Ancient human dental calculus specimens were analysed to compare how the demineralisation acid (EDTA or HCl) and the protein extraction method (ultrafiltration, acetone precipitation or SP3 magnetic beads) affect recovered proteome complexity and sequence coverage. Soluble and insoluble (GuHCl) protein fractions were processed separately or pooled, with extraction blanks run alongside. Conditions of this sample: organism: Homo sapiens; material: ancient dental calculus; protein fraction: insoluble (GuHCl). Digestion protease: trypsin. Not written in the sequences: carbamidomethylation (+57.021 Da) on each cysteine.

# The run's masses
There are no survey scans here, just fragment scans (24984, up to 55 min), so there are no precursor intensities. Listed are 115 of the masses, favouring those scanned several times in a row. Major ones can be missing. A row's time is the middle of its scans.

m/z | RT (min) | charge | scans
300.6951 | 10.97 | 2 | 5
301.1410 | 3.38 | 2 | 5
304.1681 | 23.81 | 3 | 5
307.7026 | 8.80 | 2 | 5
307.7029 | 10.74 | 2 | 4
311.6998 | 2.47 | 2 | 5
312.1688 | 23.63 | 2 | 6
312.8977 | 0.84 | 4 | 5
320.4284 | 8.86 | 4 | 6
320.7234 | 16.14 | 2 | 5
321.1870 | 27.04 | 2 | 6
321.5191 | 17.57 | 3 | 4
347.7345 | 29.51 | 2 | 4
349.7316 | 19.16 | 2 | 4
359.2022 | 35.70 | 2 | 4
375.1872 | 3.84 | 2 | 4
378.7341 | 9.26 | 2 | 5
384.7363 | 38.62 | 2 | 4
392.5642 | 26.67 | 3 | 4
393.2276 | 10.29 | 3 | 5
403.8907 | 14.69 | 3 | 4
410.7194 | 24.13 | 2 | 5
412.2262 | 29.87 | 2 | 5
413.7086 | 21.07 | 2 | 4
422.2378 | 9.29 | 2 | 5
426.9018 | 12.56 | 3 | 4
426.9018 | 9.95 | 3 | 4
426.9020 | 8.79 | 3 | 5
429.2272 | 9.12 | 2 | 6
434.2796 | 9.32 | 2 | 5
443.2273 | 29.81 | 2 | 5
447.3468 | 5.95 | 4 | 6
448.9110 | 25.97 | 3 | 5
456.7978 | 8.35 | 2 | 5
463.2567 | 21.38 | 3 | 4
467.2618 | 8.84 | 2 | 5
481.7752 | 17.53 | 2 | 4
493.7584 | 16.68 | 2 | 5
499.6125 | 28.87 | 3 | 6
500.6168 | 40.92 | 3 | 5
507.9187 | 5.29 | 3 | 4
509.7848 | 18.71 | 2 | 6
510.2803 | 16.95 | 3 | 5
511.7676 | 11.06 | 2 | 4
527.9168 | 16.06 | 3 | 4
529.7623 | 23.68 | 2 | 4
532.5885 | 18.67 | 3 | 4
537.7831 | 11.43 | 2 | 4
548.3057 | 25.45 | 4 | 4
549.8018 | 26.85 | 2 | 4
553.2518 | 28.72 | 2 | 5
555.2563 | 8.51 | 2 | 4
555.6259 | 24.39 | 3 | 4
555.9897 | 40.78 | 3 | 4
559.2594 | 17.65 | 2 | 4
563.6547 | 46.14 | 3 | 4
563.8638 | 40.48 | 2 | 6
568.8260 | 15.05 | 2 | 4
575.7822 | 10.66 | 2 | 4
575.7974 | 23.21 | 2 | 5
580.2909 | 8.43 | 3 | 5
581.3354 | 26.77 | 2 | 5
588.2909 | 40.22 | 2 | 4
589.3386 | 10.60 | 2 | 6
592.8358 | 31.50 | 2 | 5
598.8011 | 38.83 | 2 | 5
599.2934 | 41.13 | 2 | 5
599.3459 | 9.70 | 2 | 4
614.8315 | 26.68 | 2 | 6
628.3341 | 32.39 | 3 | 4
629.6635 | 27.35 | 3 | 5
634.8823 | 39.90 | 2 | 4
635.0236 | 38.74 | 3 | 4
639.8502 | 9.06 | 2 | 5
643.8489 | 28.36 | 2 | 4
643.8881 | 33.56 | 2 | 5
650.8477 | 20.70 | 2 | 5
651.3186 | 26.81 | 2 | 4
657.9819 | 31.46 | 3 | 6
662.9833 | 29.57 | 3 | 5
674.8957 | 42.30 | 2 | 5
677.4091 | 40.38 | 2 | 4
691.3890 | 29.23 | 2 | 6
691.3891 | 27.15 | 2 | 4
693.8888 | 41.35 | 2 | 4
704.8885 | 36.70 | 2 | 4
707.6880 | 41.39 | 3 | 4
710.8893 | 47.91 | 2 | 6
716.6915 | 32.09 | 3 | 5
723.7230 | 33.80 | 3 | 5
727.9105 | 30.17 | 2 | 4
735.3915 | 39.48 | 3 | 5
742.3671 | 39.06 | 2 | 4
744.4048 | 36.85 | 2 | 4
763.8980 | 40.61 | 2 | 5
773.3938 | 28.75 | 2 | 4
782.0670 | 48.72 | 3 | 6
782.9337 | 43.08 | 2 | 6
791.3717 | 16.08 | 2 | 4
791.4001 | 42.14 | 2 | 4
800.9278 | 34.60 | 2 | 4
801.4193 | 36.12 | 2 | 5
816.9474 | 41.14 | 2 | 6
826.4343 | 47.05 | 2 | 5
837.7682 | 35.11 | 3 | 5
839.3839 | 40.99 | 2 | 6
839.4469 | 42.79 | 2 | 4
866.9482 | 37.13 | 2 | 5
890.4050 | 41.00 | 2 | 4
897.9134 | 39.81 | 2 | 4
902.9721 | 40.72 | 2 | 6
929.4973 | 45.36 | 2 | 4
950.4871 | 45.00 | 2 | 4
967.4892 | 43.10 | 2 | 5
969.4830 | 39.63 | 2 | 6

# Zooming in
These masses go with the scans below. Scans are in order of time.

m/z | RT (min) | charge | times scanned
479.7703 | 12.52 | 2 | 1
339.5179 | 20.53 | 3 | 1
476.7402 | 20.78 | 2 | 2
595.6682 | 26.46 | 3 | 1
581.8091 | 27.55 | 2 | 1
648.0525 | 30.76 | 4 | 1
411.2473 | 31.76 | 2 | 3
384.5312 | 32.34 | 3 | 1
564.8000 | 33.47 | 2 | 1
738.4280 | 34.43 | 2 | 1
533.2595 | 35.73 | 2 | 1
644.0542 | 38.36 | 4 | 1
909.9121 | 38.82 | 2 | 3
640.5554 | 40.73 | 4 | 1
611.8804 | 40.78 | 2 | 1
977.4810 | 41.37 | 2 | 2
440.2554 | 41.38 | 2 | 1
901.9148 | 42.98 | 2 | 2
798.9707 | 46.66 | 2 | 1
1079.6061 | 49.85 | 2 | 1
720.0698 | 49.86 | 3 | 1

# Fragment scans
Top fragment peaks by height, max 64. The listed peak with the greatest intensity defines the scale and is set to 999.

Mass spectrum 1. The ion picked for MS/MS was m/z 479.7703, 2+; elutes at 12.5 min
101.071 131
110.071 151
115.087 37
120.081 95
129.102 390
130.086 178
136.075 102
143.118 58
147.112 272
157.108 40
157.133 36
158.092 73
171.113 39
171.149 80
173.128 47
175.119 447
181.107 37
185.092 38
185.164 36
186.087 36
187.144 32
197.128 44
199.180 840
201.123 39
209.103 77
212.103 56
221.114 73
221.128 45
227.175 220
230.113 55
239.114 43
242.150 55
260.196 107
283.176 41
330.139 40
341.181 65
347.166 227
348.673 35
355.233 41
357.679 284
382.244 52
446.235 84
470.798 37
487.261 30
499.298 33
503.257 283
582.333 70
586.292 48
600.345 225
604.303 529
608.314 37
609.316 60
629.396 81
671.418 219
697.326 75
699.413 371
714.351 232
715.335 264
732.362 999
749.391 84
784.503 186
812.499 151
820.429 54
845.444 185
Annotation: 101.071 [imm(Q)], 157.108 [y1-H2O], 158.092 [y1-NH3], 175.119 [y1], 199.180 [a2], 212.103 [internal-QT-H2O], 227.175 [b2], 230.113 [internal-QT], 242.150 [internal-IQ], 330.139 [y3-NH3], 347.166 [y3], 355.233 [b3], 357.679 [y7-H2O++], 446.235 [y4], 503.257 [y5], 586.292 [y6-H2O], 604.303 [y6], 714.351 [y7-H2O], 715.335 [y7-NH3], 732.362 [y7], 845.444 [y8]
Candidates:
  IIQTGVGDR (0.99)

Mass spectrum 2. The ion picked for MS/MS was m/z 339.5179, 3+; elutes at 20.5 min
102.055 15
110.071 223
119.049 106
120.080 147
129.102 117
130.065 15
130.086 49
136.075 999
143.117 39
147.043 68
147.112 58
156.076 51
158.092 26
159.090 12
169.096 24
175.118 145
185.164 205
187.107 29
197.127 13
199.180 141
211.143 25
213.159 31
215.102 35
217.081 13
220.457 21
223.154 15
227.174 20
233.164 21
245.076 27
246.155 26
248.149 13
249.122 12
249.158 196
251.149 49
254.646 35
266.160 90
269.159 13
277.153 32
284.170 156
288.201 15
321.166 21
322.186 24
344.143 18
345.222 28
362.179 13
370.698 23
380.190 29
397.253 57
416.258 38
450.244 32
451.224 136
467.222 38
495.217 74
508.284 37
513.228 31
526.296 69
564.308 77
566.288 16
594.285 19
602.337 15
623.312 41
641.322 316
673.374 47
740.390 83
Annotation: 102.055 [imm(E)], 110.071 [imm(H)], 129.102 [y1-H2O], 130.086 [y1-NH3], 136.075 [imm(Y)], 147.112 [y1], 185.164 [internal-LV-CO], 187.107 [internal-VD-CO], 213.159 [internal-LV], 215.102 [internal-VD], 217.081 [internal-DE-CO], 223.154 [internal-LH-CO], 245.076 [internal-DE], 249.158 [a2], 251.149 [internal-LH], 254.646 [y4-H2O++], 266.160 [y2-H2O], 277.153 [b2], 284.170 [y2], 321.166 [y5++], 344.143 [internal-VDE], 362.179 [internal-ELH-H2O], 370.698 [y6++], 380.190 [internal-ELH], 397.253 [y3], 495.217 [internal-DELH], 508.284 [y4-H2O], 526.296 [y4], 623.312 [y5-H2O], 641.322 [y5], 740.390 [y6]
Candidates:
  YLVDELHK (0.99)

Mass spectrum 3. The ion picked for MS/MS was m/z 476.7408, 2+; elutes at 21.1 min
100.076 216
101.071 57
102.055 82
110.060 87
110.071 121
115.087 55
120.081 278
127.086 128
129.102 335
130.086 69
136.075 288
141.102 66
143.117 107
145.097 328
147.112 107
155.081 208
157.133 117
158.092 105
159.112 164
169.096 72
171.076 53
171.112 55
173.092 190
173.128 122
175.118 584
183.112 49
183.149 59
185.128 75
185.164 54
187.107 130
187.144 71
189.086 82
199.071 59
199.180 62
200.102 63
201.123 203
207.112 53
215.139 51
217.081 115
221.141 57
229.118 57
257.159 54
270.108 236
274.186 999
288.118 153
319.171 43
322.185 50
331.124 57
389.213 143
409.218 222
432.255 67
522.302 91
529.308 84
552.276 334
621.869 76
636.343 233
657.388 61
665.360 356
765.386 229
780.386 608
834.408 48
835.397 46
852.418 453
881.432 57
Annotation: 136.075 [imm(Y)], 145.097 [a2], 155.081 [b2-H2O], 158.092 [y1-NH3], 173.092 [b2], 175.118 [y1], 189.086 [internal-TD-CO], 199.071 [internal-TD-H2O], 201.123 [internal-DL-CO], 217.081 [internal-TD], 229.118 [internal-DL], 257.159 [y2-NH3], 270.108 [b3-H2O], 274.186 [y2], 288.118 [b3], 389.213 [y3], 552.276 [y4], 665.360 [y5], 780.386 [y6], 881.432 [y7]
Candidates:
  ATDLYDVR (0.99)

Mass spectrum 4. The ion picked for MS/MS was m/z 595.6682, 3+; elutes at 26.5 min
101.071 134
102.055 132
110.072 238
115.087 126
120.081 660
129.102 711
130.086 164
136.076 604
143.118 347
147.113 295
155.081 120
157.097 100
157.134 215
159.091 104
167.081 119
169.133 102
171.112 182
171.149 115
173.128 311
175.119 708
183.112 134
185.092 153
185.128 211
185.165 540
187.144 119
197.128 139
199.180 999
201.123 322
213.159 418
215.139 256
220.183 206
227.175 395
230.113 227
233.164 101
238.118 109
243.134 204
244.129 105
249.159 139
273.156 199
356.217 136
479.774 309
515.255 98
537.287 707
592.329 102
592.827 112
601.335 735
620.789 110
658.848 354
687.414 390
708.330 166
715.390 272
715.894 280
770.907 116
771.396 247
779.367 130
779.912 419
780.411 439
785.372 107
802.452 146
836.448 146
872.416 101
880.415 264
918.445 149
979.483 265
Annotation: 102.055 [imm(E)], 175.119 [y1], 199.180 [a2], 227.175 [b2], 356.217 [b3], 479.774 [y8++], 515.255 [internal-DKN(+0.98)R], 537.287 [y9++], 592.329 [y10-H2O++], 592.827 [y10-NH3++], 601.335 [y10++], 658.848 [y11++], 687.414 [y6], 715.390 [y12++], 715.894 [y12++ 13C], 770.907 [y13-H2O++], 771.396 [y13-NH3++], 779.912 [y13++], 780.411 [y13++ 13C], 836.448 [y14++]
Candidates:
  IIELDKN(+0.98)RN(+0.98)NVVLSR (0.95)

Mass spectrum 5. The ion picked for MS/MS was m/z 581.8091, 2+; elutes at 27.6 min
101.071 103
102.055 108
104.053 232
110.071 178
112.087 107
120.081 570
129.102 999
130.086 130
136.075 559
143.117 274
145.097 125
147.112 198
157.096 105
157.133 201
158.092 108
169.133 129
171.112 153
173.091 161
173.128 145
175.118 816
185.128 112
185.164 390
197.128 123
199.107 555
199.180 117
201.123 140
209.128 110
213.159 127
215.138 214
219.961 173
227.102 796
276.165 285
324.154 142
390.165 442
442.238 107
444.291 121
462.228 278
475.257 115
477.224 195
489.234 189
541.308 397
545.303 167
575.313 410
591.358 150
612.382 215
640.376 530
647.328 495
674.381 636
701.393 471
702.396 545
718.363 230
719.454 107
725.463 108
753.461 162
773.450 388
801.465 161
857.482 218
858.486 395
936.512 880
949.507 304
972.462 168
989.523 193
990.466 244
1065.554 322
Annotation: 102.055 [imm(E)], 112.087 [imm(R-NH3)], 136.075 [imm(Y)], 158.092 [y1-NH3], 175.118 [y1], 199.107 [a2], 227.102 [b2], 276.165 [y2], 390.165 [b3], 462.228 [y4], 489.234 [b4], 575.313 [y5], 674.381 [y6], 773.450 [y7], 936.512 [y8], 1065.554 [y9]
Candidates:
  PEYVVLGETR (0.99)

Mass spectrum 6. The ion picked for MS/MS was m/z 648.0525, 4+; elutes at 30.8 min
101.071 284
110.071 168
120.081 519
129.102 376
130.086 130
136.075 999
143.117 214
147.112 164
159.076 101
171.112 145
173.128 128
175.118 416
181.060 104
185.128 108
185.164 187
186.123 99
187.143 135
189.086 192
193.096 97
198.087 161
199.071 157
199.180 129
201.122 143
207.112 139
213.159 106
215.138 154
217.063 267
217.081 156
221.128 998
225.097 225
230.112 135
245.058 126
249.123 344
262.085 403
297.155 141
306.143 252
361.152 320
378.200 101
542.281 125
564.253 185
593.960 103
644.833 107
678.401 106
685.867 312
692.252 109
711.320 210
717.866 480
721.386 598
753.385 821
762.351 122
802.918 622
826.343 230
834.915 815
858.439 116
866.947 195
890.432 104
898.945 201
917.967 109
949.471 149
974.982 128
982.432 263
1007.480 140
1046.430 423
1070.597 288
Annotation: 101.071 [imm(Q)], 110.071 [imm(H)], 120.081 [imm(F)], 136.075 [imm(Y)], 175.118 [y1], 198.087 [b2-CH4SO], 245.058 [b2-NH3], 262.085 [b2], 297.155 [b3-CH4SO], 361.152 [b3], 542.281 [y4-CH4SO], 685.867 [y11-CH4SO++], 692.252 [b6], 717.866 [y11++], 721.386 [y12-CH4SO++], 753.385 [y12++], 802.918 [y13-CH4SO++], 834.915 [y13++], 866.947 [y14-CH4SO++], 890.432 [y14-NH3++], 898.945 [y14++], 949.471 [y15++]
Candidates:
  M(+15.99)NVDTDTQYAFTRPVVEHM(+15.99)FR (0.90)

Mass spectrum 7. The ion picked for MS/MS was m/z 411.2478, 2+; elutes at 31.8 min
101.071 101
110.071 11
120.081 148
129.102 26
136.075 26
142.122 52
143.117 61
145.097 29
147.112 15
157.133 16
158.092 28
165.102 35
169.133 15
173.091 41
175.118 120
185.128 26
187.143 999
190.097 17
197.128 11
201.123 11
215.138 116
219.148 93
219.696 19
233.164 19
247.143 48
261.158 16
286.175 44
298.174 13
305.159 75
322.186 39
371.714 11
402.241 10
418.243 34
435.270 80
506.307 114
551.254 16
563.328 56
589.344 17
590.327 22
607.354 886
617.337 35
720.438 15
Annotation: 120.081 [imm(F)], 157.133 [internal-AL-CO], 158.092 [y1-NH3], 175.118 [y1], 185.128 [internal-AL], 187.143 [a2], 197.128 [b2-H2O], 215.138 [b2], 298.174 [b3-H2O], 402.241 [p-H2O++], 506.307 [y4], 589.344 [y5-H2O], 590.327 [y5-NH3], 607.354 [y5], 720.438 [y6]
Candidates:
  TLTFALR (0.70)
  TLTAFLR (0.05)
The peaks leave doubt about the order of one residue pair.

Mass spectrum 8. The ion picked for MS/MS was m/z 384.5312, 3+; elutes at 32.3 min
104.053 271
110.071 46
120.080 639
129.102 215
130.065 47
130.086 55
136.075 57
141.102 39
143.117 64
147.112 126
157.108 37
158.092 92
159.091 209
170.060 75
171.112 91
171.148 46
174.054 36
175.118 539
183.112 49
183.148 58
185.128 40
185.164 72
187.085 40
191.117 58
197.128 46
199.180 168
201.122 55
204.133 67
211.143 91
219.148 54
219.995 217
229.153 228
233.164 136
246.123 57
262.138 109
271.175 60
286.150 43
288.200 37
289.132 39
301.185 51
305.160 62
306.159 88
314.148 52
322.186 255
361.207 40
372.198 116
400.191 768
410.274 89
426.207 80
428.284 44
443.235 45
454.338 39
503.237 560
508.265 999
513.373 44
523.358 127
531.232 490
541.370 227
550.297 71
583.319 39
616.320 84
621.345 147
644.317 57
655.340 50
Annotation: 104.053 [imm(M)], 120.080 [imm(F)], 157.108 [y1-H2O], 158.092 [y1-NH3], 159.091 [imm(W)], 175.118 [y1], 246.123 [y3-NH3++], 286.150 [b2], 305.160 [y2-NH3], 314.148 [b5-NH3++], 322.186 [y2], 372.198 [a3], 400.191 [b3], 503.237 [a4], 508.265 [y3], 531.232 [b4], 616.320 [a5], 621.345 [y4], 644.317 [b5]
Candidates:
  RENMLWFR (0.99)

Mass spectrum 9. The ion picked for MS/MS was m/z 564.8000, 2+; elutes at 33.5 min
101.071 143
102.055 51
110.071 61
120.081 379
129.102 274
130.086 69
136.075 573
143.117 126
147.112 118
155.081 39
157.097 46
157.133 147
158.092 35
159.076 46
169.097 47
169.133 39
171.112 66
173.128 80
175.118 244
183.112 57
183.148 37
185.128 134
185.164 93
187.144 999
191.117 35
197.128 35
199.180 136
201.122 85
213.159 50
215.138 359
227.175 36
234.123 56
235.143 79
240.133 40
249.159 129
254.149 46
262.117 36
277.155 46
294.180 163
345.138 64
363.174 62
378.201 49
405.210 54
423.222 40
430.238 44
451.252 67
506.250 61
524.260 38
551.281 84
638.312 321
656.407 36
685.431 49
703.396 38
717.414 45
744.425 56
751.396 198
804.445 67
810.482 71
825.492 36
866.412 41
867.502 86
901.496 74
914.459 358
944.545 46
Annotation: 102.055 [imm(E)], 120.081 [imm(F)], 129.102 [y1-H2O], 130.086 [y1-NH3], 136.075 [imm(Y)], 147.112 [y1], 173.128 [internal-LS-CO], 183.112 [internal-LS-H2O], 187.144 [a2], 197.128 [b2-H2O], 201.122 [internal-LS], 215.138 [b2], 277.155 [y2-NH3], 294.180 [y2], 345.138 [internal-SGAE], 378.201 [b3], 405.210 [y3-H2O], 423.222 [y3], 551.281 [y5], 638.312 [y6], 751.396 [y7], 914.459 [y8]
Candidates:
  TLYLSGAEFK (0.99)

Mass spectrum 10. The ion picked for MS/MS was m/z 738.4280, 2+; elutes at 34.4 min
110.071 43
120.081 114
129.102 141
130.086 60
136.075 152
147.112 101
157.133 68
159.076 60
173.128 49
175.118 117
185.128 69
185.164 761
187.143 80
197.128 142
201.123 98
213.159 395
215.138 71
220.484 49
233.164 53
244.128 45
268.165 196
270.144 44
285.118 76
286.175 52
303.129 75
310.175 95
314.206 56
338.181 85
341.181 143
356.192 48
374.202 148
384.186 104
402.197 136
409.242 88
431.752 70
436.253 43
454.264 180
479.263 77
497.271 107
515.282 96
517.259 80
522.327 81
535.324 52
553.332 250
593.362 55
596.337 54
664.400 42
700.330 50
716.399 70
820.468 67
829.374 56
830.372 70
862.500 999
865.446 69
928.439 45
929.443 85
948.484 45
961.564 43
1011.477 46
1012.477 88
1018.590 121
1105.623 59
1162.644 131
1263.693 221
Annotation: 129.102 [y1-H2O], 130.086 [y1-NH3], 136.075 [imm(Y)], 147.112 [y1], 157.133 [internal-AL-CO], 159.076 [internal-TG], 173.128 [internal-VT-CO], 185.128 [internal-AL], 185.164 [a2], 197.128 [internal-VP], 201.123 [internal-VT], 213.159 [b2], 244.128 [internal-SGV], 270.144 [internal-PTA], 303.129 [internal-TGSG], 310.175 [y2], 314.206 [b3], 341.181 [internal-SGVP], 409.242 [y3], 431.752 [y8++], 454.264 [internal-PTAAL], 497.271 [b6-H2O], 515.282 [b6], 522.327 [y4], 553.332 [internal-PTAALV], 593.362 [y5], 596.337 [b7-H2O], 664.400 [y6], 862.500 [y8], 961.564 [y9], 1018.590 [y10], 1105.623 [y11], 1162.644 [y12], 1263.693 [y13]
Candidates:
  LVTGSGVPTAALVYK (0.99)

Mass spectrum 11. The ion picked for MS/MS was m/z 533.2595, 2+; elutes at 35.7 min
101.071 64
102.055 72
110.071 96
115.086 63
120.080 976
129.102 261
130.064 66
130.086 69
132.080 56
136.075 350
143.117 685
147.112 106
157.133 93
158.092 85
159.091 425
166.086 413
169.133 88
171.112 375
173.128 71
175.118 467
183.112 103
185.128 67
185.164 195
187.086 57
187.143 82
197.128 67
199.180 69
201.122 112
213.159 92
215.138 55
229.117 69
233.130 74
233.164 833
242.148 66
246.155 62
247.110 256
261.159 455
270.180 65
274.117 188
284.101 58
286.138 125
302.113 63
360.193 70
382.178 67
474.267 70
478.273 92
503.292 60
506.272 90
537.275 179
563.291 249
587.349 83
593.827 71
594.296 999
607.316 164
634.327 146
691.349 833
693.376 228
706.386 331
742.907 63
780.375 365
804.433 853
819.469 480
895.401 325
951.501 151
Annotation: 120.080 [imm(F)], 143.117 [a2], 158.092 [y1-NH3], 159.091 [imm(W)], 171.112 [b2], 175.118 [y1], 246.155 [y2], 286.138 [b3], 382.178 [y7-NH3++], 537.275 [y5], 594.296 [y6], 780.375 [y7], 895.401 [y8]
Candidates:
  GLDWGGSFAR (0.95)

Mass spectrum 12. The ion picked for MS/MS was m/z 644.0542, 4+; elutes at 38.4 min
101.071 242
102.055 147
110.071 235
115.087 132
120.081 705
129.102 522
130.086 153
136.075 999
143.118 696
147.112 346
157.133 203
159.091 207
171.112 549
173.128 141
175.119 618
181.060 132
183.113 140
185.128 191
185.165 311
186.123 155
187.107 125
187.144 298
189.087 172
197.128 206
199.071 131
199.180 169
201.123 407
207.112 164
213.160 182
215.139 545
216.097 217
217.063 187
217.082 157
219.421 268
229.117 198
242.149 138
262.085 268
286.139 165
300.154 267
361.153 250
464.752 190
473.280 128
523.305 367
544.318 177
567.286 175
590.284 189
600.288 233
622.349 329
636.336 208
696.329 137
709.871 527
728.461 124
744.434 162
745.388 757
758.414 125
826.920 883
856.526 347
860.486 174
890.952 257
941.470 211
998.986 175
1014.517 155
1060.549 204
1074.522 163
Relative to scan 6, the neutral mass is about 15.99 Da lighter. Recurring here: that scan's b2, b3 and y1. Moved by the same mass, divided by the ion's charge: that scan's y11++ to 709.871, y12++ to 745.388, y13++ to 826.920, y14++ to 890.952, y15++ to 941.470.
Annotation: 101.071 [imm(Q)], 102.055 [imm(E)], 110.071 [imm(H)], 120.081 [imm(F)], 136.075 [imm(Y)], 175.119 [y1], 262.085 [b2], 361.153 [b3], 590.284 [y4], 636.336 [y10++], 709.871 [y11++], 745.388 [y12++], 826.920 [y13++], 890.952 [y14++], 941.470 [y15++], 998.986 [y16++], 1014.517 [y8]
Candidates:
  M(+15.99)NVDTDTQYAFTRPVVEHMFR (0.99)

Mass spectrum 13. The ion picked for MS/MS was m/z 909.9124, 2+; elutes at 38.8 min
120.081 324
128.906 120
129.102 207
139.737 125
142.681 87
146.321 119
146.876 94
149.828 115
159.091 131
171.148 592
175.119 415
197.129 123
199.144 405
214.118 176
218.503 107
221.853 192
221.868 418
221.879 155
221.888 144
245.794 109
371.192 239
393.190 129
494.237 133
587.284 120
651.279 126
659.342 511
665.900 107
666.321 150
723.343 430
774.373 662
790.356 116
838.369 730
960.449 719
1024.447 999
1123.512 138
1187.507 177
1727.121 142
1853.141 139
Annotation: none
Candidates: not identified

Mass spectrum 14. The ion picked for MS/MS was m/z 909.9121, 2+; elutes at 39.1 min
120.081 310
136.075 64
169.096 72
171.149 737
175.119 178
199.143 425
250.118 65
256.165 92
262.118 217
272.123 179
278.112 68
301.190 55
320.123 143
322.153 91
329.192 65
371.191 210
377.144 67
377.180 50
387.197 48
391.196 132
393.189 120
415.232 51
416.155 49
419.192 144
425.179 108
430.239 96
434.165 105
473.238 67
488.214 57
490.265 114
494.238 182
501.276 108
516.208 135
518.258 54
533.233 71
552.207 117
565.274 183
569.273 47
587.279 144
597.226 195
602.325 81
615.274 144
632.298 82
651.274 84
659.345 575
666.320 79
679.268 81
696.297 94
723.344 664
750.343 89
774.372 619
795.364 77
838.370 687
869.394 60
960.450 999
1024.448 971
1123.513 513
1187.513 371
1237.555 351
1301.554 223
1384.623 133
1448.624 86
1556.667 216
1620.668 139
Annotation: none
Candidates: no peptide assigned

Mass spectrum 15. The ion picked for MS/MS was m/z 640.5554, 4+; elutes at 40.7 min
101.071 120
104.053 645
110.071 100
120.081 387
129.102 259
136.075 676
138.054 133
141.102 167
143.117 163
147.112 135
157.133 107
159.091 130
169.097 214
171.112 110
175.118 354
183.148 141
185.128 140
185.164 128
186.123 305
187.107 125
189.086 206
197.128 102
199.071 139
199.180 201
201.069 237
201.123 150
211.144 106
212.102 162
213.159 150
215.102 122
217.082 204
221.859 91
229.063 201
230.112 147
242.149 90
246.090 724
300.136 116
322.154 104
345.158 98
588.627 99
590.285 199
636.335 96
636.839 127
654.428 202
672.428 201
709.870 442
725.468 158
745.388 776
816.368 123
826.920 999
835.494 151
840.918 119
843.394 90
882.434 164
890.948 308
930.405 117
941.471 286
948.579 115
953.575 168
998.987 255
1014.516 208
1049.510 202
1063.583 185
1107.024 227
Annotation: 101.071 [imm(Q)], 104.053 [imm(M)], 110.071 [imm(H)], 120.081 [imm(F)], 136.075 [imm(Y)], 175.118 [y1], 187.107 [internal-VD-CO], 189.086 [internal-DT-CO], 197.128 [internal-PV], 199.071 [internal-DT-H2O], 212.102 [internal-TQ-H2O], 215.102 [internal-VD], 217.082 [internal-DT], 229.063 [b2-NH3], 230.112 [internal-TQ], 246.090 [b2], 345.158 [b3], 590.285 [y4], 636.335 [y10++], 636.839 [y10++ 13C], 709.870 [y11++], 745.388 [y12++], 826.920 [y13++], 882.434 [y14-NH3++], 890.948 [y14++], 941.471 [y15++], 998.987 [y16++], 1014.516 [y8], 1049.510 [y17++], 1107.024 [y18++]
Candidates:
  MNVDTDTQYAFTRPVVEHMFR isolated at M+2 (0.99)

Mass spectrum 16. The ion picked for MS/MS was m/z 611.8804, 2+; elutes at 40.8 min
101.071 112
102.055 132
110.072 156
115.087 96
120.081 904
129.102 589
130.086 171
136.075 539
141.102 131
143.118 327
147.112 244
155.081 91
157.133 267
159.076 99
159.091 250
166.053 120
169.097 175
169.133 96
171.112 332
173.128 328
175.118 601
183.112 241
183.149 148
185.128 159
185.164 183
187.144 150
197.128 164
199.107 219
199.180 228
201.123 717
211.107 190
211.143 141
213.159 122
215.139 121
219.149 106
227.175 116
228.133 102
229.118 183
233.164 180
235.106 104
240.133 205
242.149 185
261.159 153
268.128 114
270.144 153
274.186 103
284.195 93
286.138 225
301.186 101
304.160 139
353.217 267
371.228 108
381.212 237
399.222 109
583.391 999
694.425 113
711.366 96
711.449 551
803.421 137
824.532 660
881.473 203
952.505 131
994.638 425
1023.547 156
Annotation: 101.071 [imm(Q)], 102.055 [a1], 175.118 [y1], 201.123 [a2], 211.107 [b2-H2O], 229.118 [b2], 268.128 [b3-H2O], 274.186 [y2], 284.195 [internal-GLL], 286.138 [b3], 371.228 [a4], 381.212 [b4-H2O], 399.222 [b4], 583.391 [y5], 694.425 [y6-NH3], 711.449 [y6], 824.532 [y7], 994.638 [y9]
Candidates:
  EVGLLQPIVVR (0.65)
  EVGILQPIVVR (0.30)
The I/L forms fit the peaks equally well.

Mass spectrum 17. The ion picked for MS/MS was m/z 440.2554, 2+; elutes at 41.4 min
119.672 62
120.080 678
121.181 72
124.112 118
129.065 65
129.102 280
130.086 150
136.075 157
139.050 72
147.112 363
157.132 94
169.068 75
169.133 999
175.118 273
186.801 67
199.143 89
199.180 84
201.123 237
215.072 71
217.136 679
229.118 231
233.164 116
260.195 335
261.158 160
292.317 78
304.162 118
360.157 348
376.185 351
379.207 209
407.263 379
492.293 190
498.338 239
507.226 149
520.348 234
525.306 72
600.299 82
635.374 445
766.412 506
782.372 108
Annotation: 120.080 [imm(F)], 129.102 [y1-H2O], 130.086 [y1-NH3], 147.112 [y1], 201.123 [internal-N(+0.98)I-CO], 217.136 [a2], 229.118 [internal-N(+0.98)I], 233.164 [internal-IF-CO], 260.195 [y2], 261.158 [internal-IF], 360.157 [b3], 376.185 [internal-N(+0.98)IF], 407.263 [y3], 507.226 [internal-MN(+0.98)IF], 520.348 [y4], 635.374 [y5], 766.412 [y6]
Candidates:
  LMN(+0.98)IFLK (0.99)

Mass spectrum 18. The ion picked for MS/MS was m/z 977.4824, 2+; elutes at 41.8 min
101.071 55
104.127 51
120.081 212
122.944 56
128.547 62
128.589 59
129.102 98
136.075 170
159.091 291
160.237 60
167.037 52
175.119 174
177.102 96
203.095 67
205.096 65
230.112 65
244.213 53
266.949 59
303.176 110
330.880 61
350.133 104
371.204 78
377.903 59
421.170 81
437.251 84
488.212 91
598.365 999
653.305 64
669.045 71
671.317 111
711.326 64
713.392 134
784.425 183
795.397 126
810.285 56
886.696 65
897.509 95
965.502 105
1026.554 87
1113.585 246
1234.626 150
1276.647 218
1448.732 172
Annotation: none
Candidates: unidentified

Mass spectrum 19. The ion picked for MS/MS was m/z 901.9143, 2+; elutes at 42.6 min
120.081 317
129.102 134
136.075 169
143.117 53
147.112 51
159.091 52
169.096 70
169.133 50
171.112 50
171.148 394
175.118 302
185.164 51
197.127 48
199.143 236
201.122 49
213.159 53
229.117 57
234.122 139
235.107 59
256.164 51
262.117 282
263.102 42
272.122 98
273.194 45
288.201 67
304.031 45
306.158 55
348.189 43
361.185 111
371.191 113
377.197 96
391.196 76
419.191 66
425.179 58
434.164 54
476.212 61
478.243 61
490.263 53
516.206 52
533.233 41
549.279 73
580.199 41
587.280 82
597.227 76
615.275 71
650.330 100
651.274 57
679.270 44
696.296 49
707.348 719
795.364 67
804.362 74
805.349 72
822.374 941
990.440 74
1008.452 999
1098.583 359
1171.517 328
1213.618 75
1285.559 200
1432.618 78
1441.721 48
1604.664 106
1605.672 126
Annotation: none
Candidates: unknown

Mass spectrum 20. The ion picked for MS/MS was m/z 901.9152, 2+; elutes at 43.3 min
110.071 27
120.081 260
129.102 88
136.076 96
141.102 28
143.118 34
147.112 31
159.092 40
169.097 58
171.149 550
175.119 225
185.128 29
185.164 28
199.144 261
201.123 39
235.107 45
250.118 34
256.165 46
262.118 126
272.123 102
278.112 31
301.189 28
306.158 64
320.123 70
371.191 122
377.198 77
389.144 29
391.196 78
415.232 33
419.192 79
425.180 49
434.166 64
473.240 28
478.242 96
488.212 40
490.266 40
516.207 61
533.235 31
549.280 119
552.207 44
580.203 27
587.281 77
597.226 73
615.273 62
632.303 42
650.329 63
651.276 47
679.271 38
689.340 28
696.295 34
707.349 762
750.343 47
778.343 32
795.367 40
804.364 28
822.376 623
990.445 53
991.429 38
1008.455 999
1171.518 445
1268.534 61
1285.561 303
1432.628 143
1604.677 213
Annotation: none
Candidates: unassigned

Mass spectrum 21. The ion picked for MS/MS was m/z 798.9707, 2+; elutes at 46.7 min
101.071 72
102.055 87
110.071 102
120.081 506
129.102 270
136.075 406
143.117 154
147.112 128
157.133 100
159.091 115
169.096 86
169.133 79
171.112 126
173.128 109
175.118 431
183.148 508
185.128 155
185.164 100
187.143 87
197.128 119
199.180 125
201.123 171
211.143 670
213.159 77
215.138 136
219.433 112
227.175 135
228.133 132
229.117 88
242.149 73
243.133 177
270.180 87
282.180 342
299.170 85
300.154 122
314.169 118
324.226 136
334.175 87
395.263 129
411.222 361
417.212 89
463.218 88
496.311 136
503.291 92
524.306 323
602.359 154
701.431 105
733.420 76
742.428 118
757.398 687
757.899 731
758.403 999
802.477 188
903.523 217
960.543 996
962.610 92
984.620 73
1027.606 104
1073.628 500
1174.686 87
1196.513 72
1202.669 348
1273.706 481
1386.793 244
Annotation: 101.071 [imm(Q)], 102.055 [imm(E)], 143.117 [internal-LG-CO], 157.133 [internal-LA-CO], 171.112 [internal-LG], 173.128 [internal-TV-CO], 175.118 [y1], 183.148 [a2], 185.128 [internal-LA], 201.123 [internal-TV], 211.143 [b2], 215.138 [internal-EL-CO], 228.133 [internal-VQ], 243.133 [internal-EL], 282.180 [internal-PLA], 300.154 [internal-ELG], 314.169 [internal-LAE], 324.226 [b3], 395.263 [b4], 411.222 [internal-PLAE], 496.311 [a5], 503.291 [y4], 524.306 [b5], 602.359 [y5], 701.431 [y6], 733.420 [y14-H2O++], 742.428 [y14++], 802.477 [y7], 903.523 [y8], 960.543 [y9], 1073.628 [y10], 1202.669 [y11], 1273.706 [y12], 1386.793 [y13]
Candidates:
  IPLAELGTTVVQSIR (0.99)

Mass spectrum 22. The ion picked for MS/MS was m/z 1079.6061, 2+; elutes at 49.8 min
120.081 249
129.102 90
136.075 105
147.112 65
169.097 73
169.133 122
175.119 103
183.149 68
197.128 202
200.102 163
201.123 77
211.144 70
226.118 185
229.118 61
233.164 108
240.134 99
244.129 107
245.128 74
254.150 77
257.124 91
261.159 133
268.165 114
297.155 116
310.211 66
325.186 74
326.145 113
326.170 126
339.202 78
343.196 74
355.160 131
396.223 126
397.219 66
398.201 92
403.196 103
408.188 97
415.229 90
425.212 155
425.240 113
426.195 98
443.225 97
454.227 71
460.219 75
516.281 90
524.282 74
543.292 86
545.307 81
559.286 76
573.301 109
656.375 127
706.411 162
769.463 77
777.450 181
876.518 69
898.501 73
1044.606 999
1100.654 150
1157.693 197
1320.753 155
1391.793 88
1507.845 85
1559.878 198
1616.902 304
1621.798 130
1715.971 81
Annotation: 120.081 [imm(F)], 129.102 [y1-H2O], 136.075 [imm(Y)], 147.112 [y1], 169.097 [internal-PA], 183.149 [internal-IP-CO], 200.102 [b2], 211.144 [internal-IP], 226.118 [internal-GPA], 233.164 [internal-FL-CO], 240.134 [internal-PAA], 244.129 [internal-GSV], 254.150 [internal-VGP], 257.124 [b3], 261.159 [internal-FL], 268.165 [internal-PAV], 297.155 [internal-GPAA], 325.186 [internal-VGPA], 326.145 [b4-H2O], 339.202 [internal-PAVA], 343.196 [internal-GSVV], 396.223 [internal-PAVAG], 403.196 [internal-PAAY], 415.229 [a5], 425.212 [b5-H2O], 426.195 [b5-NH3], 443.225 [b5], 516.281 [internal-PAAYI], 524.282 [b6-H2O], 543.292 [internal-PAVAGF], 706.411 [y6], 777.450 [y7], 876.518 [y8], 1044.606 [y10], 1157.693 [y11], 1320.753 [y12], 1391.793 [y13], 1559.878 [y15], 1616.902 [y16], 1715.971 [y17]
Candidates:
  AQGSVVGPAAYIPAVAGFLLEK (0.90)

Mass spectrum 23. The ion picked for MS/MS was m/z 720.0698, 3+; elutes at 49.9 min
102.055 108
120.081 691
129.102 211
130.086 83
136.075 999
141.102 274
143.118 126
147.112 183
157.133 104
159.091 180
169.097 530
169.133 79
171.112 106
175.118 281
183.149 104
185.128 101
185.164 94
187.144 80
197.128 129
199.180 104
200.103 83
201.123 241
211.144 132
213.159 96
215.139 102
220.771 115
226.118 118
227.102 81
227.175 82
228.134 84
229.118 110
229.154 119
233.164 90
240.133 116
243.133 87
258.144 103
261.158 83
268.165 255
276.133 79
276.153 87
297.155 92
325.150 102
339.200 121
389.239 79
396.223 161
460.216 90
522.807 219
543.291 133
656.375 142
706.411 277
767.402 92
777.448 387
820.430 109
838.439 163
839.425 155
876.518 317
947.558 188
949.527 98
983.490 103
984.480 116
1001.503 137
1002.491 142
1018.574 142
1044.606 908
The same neutral mass as scan 22, at another charge and at about the same time. Shared peaks include that scan's b2, y1, y6, y7, y8 and y10.
Annotation: 102.055 [imm(E)], 120.081 [imm(F)], 129.102 [y1-H2O], 130.086 [y1-NH3], 136.075 [imm(Y)], 141.102 [internal-PA-CO], 143.118 [internal-AV-CO], 147.112 [y1], 169.097 [internal-PA], 171.112 [internal-AV], 183.149 [internal-IP-CO], 199.180 [internal-LL-CO], 200.103 [b2], 211.144 [internal-IP], 215.139 [internal-LE-CO], 226.118 [internal-GPA], 227.175 [internal-LL], 228.134 [internal-VAG], 233.164 [internal-FL-CO], 240.133 [internal-PAA], 243.133 [internal-LE], 258.144 [y2-H2O], 261.158 [internal-FL], 268.165 [internal-PAV], 276.133 [internal-AGF], 276.153 [y2], 297.155 [internal-GPAA], 339.200 [internal-PAVA], 389.239 [y3], 396.223 [internal-PAVAG], 522.807 [y10++], 543.291 [internal-PAVAGF], 706.411 [y6], 767.402 [b9], 777.448 [y7], 820.430 [b10-H2O], 838.439 [b10], 876.518 [y8], 947.558 [y9], 983.490 [b11-H2O], 984.480 [b11-NH3], 1001.503 [b11], 1044.606 [y10]
Candidates:
  AQGSVVGPAAYIPAVAGFLLEK (0.99)

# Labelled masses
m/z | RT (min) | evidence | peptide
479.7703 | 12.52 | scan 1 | IIQTGVGDR
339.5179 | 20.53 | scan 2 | YLVDELHK
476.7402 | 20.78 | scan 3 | ATDLYDVR
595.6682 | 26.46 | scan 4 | IIELDKN(+0.98)RN(+0.98)NVVLSR
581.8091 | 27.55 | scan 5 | PEYVVLGETR
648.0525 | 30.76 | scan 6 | M(+15.99)NVDTDTQYAFTRPVVEHM(+15.99)FR
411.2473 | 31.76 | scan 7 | TLTFALR (uncertain)
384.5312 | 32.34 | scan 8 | RENMLWFR
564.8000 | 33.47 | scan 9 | TLYLSGAEFK
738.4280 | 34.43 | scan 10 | LVTGSGVPTAALVYK
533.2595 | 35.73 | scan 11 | GLDWGGSFAR
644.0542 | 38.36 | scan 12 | M(+15.99)NVDTDTQYAFTRPVVEHMFR
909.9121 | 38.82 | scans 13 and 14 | no label
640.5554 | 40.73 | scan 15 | MNVDTDTQYAFTRPVVEHMFR isolated at M+2
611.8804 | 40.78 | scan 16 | EVGLLQPIVVR (I or L uncertain)
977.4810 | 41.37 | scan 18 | no label
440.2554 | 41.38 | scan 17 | LMN(+0.98)IFLK
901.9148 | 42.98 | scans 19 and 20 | no label
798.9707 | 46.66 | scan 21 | IPLAELGTTVVQSIR
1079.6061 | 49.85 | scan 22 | AQGSVVGPAAYIPAVAGFLLEK
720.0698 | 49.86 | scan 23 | AQGSVVGPAAYIPAVAGFLLEK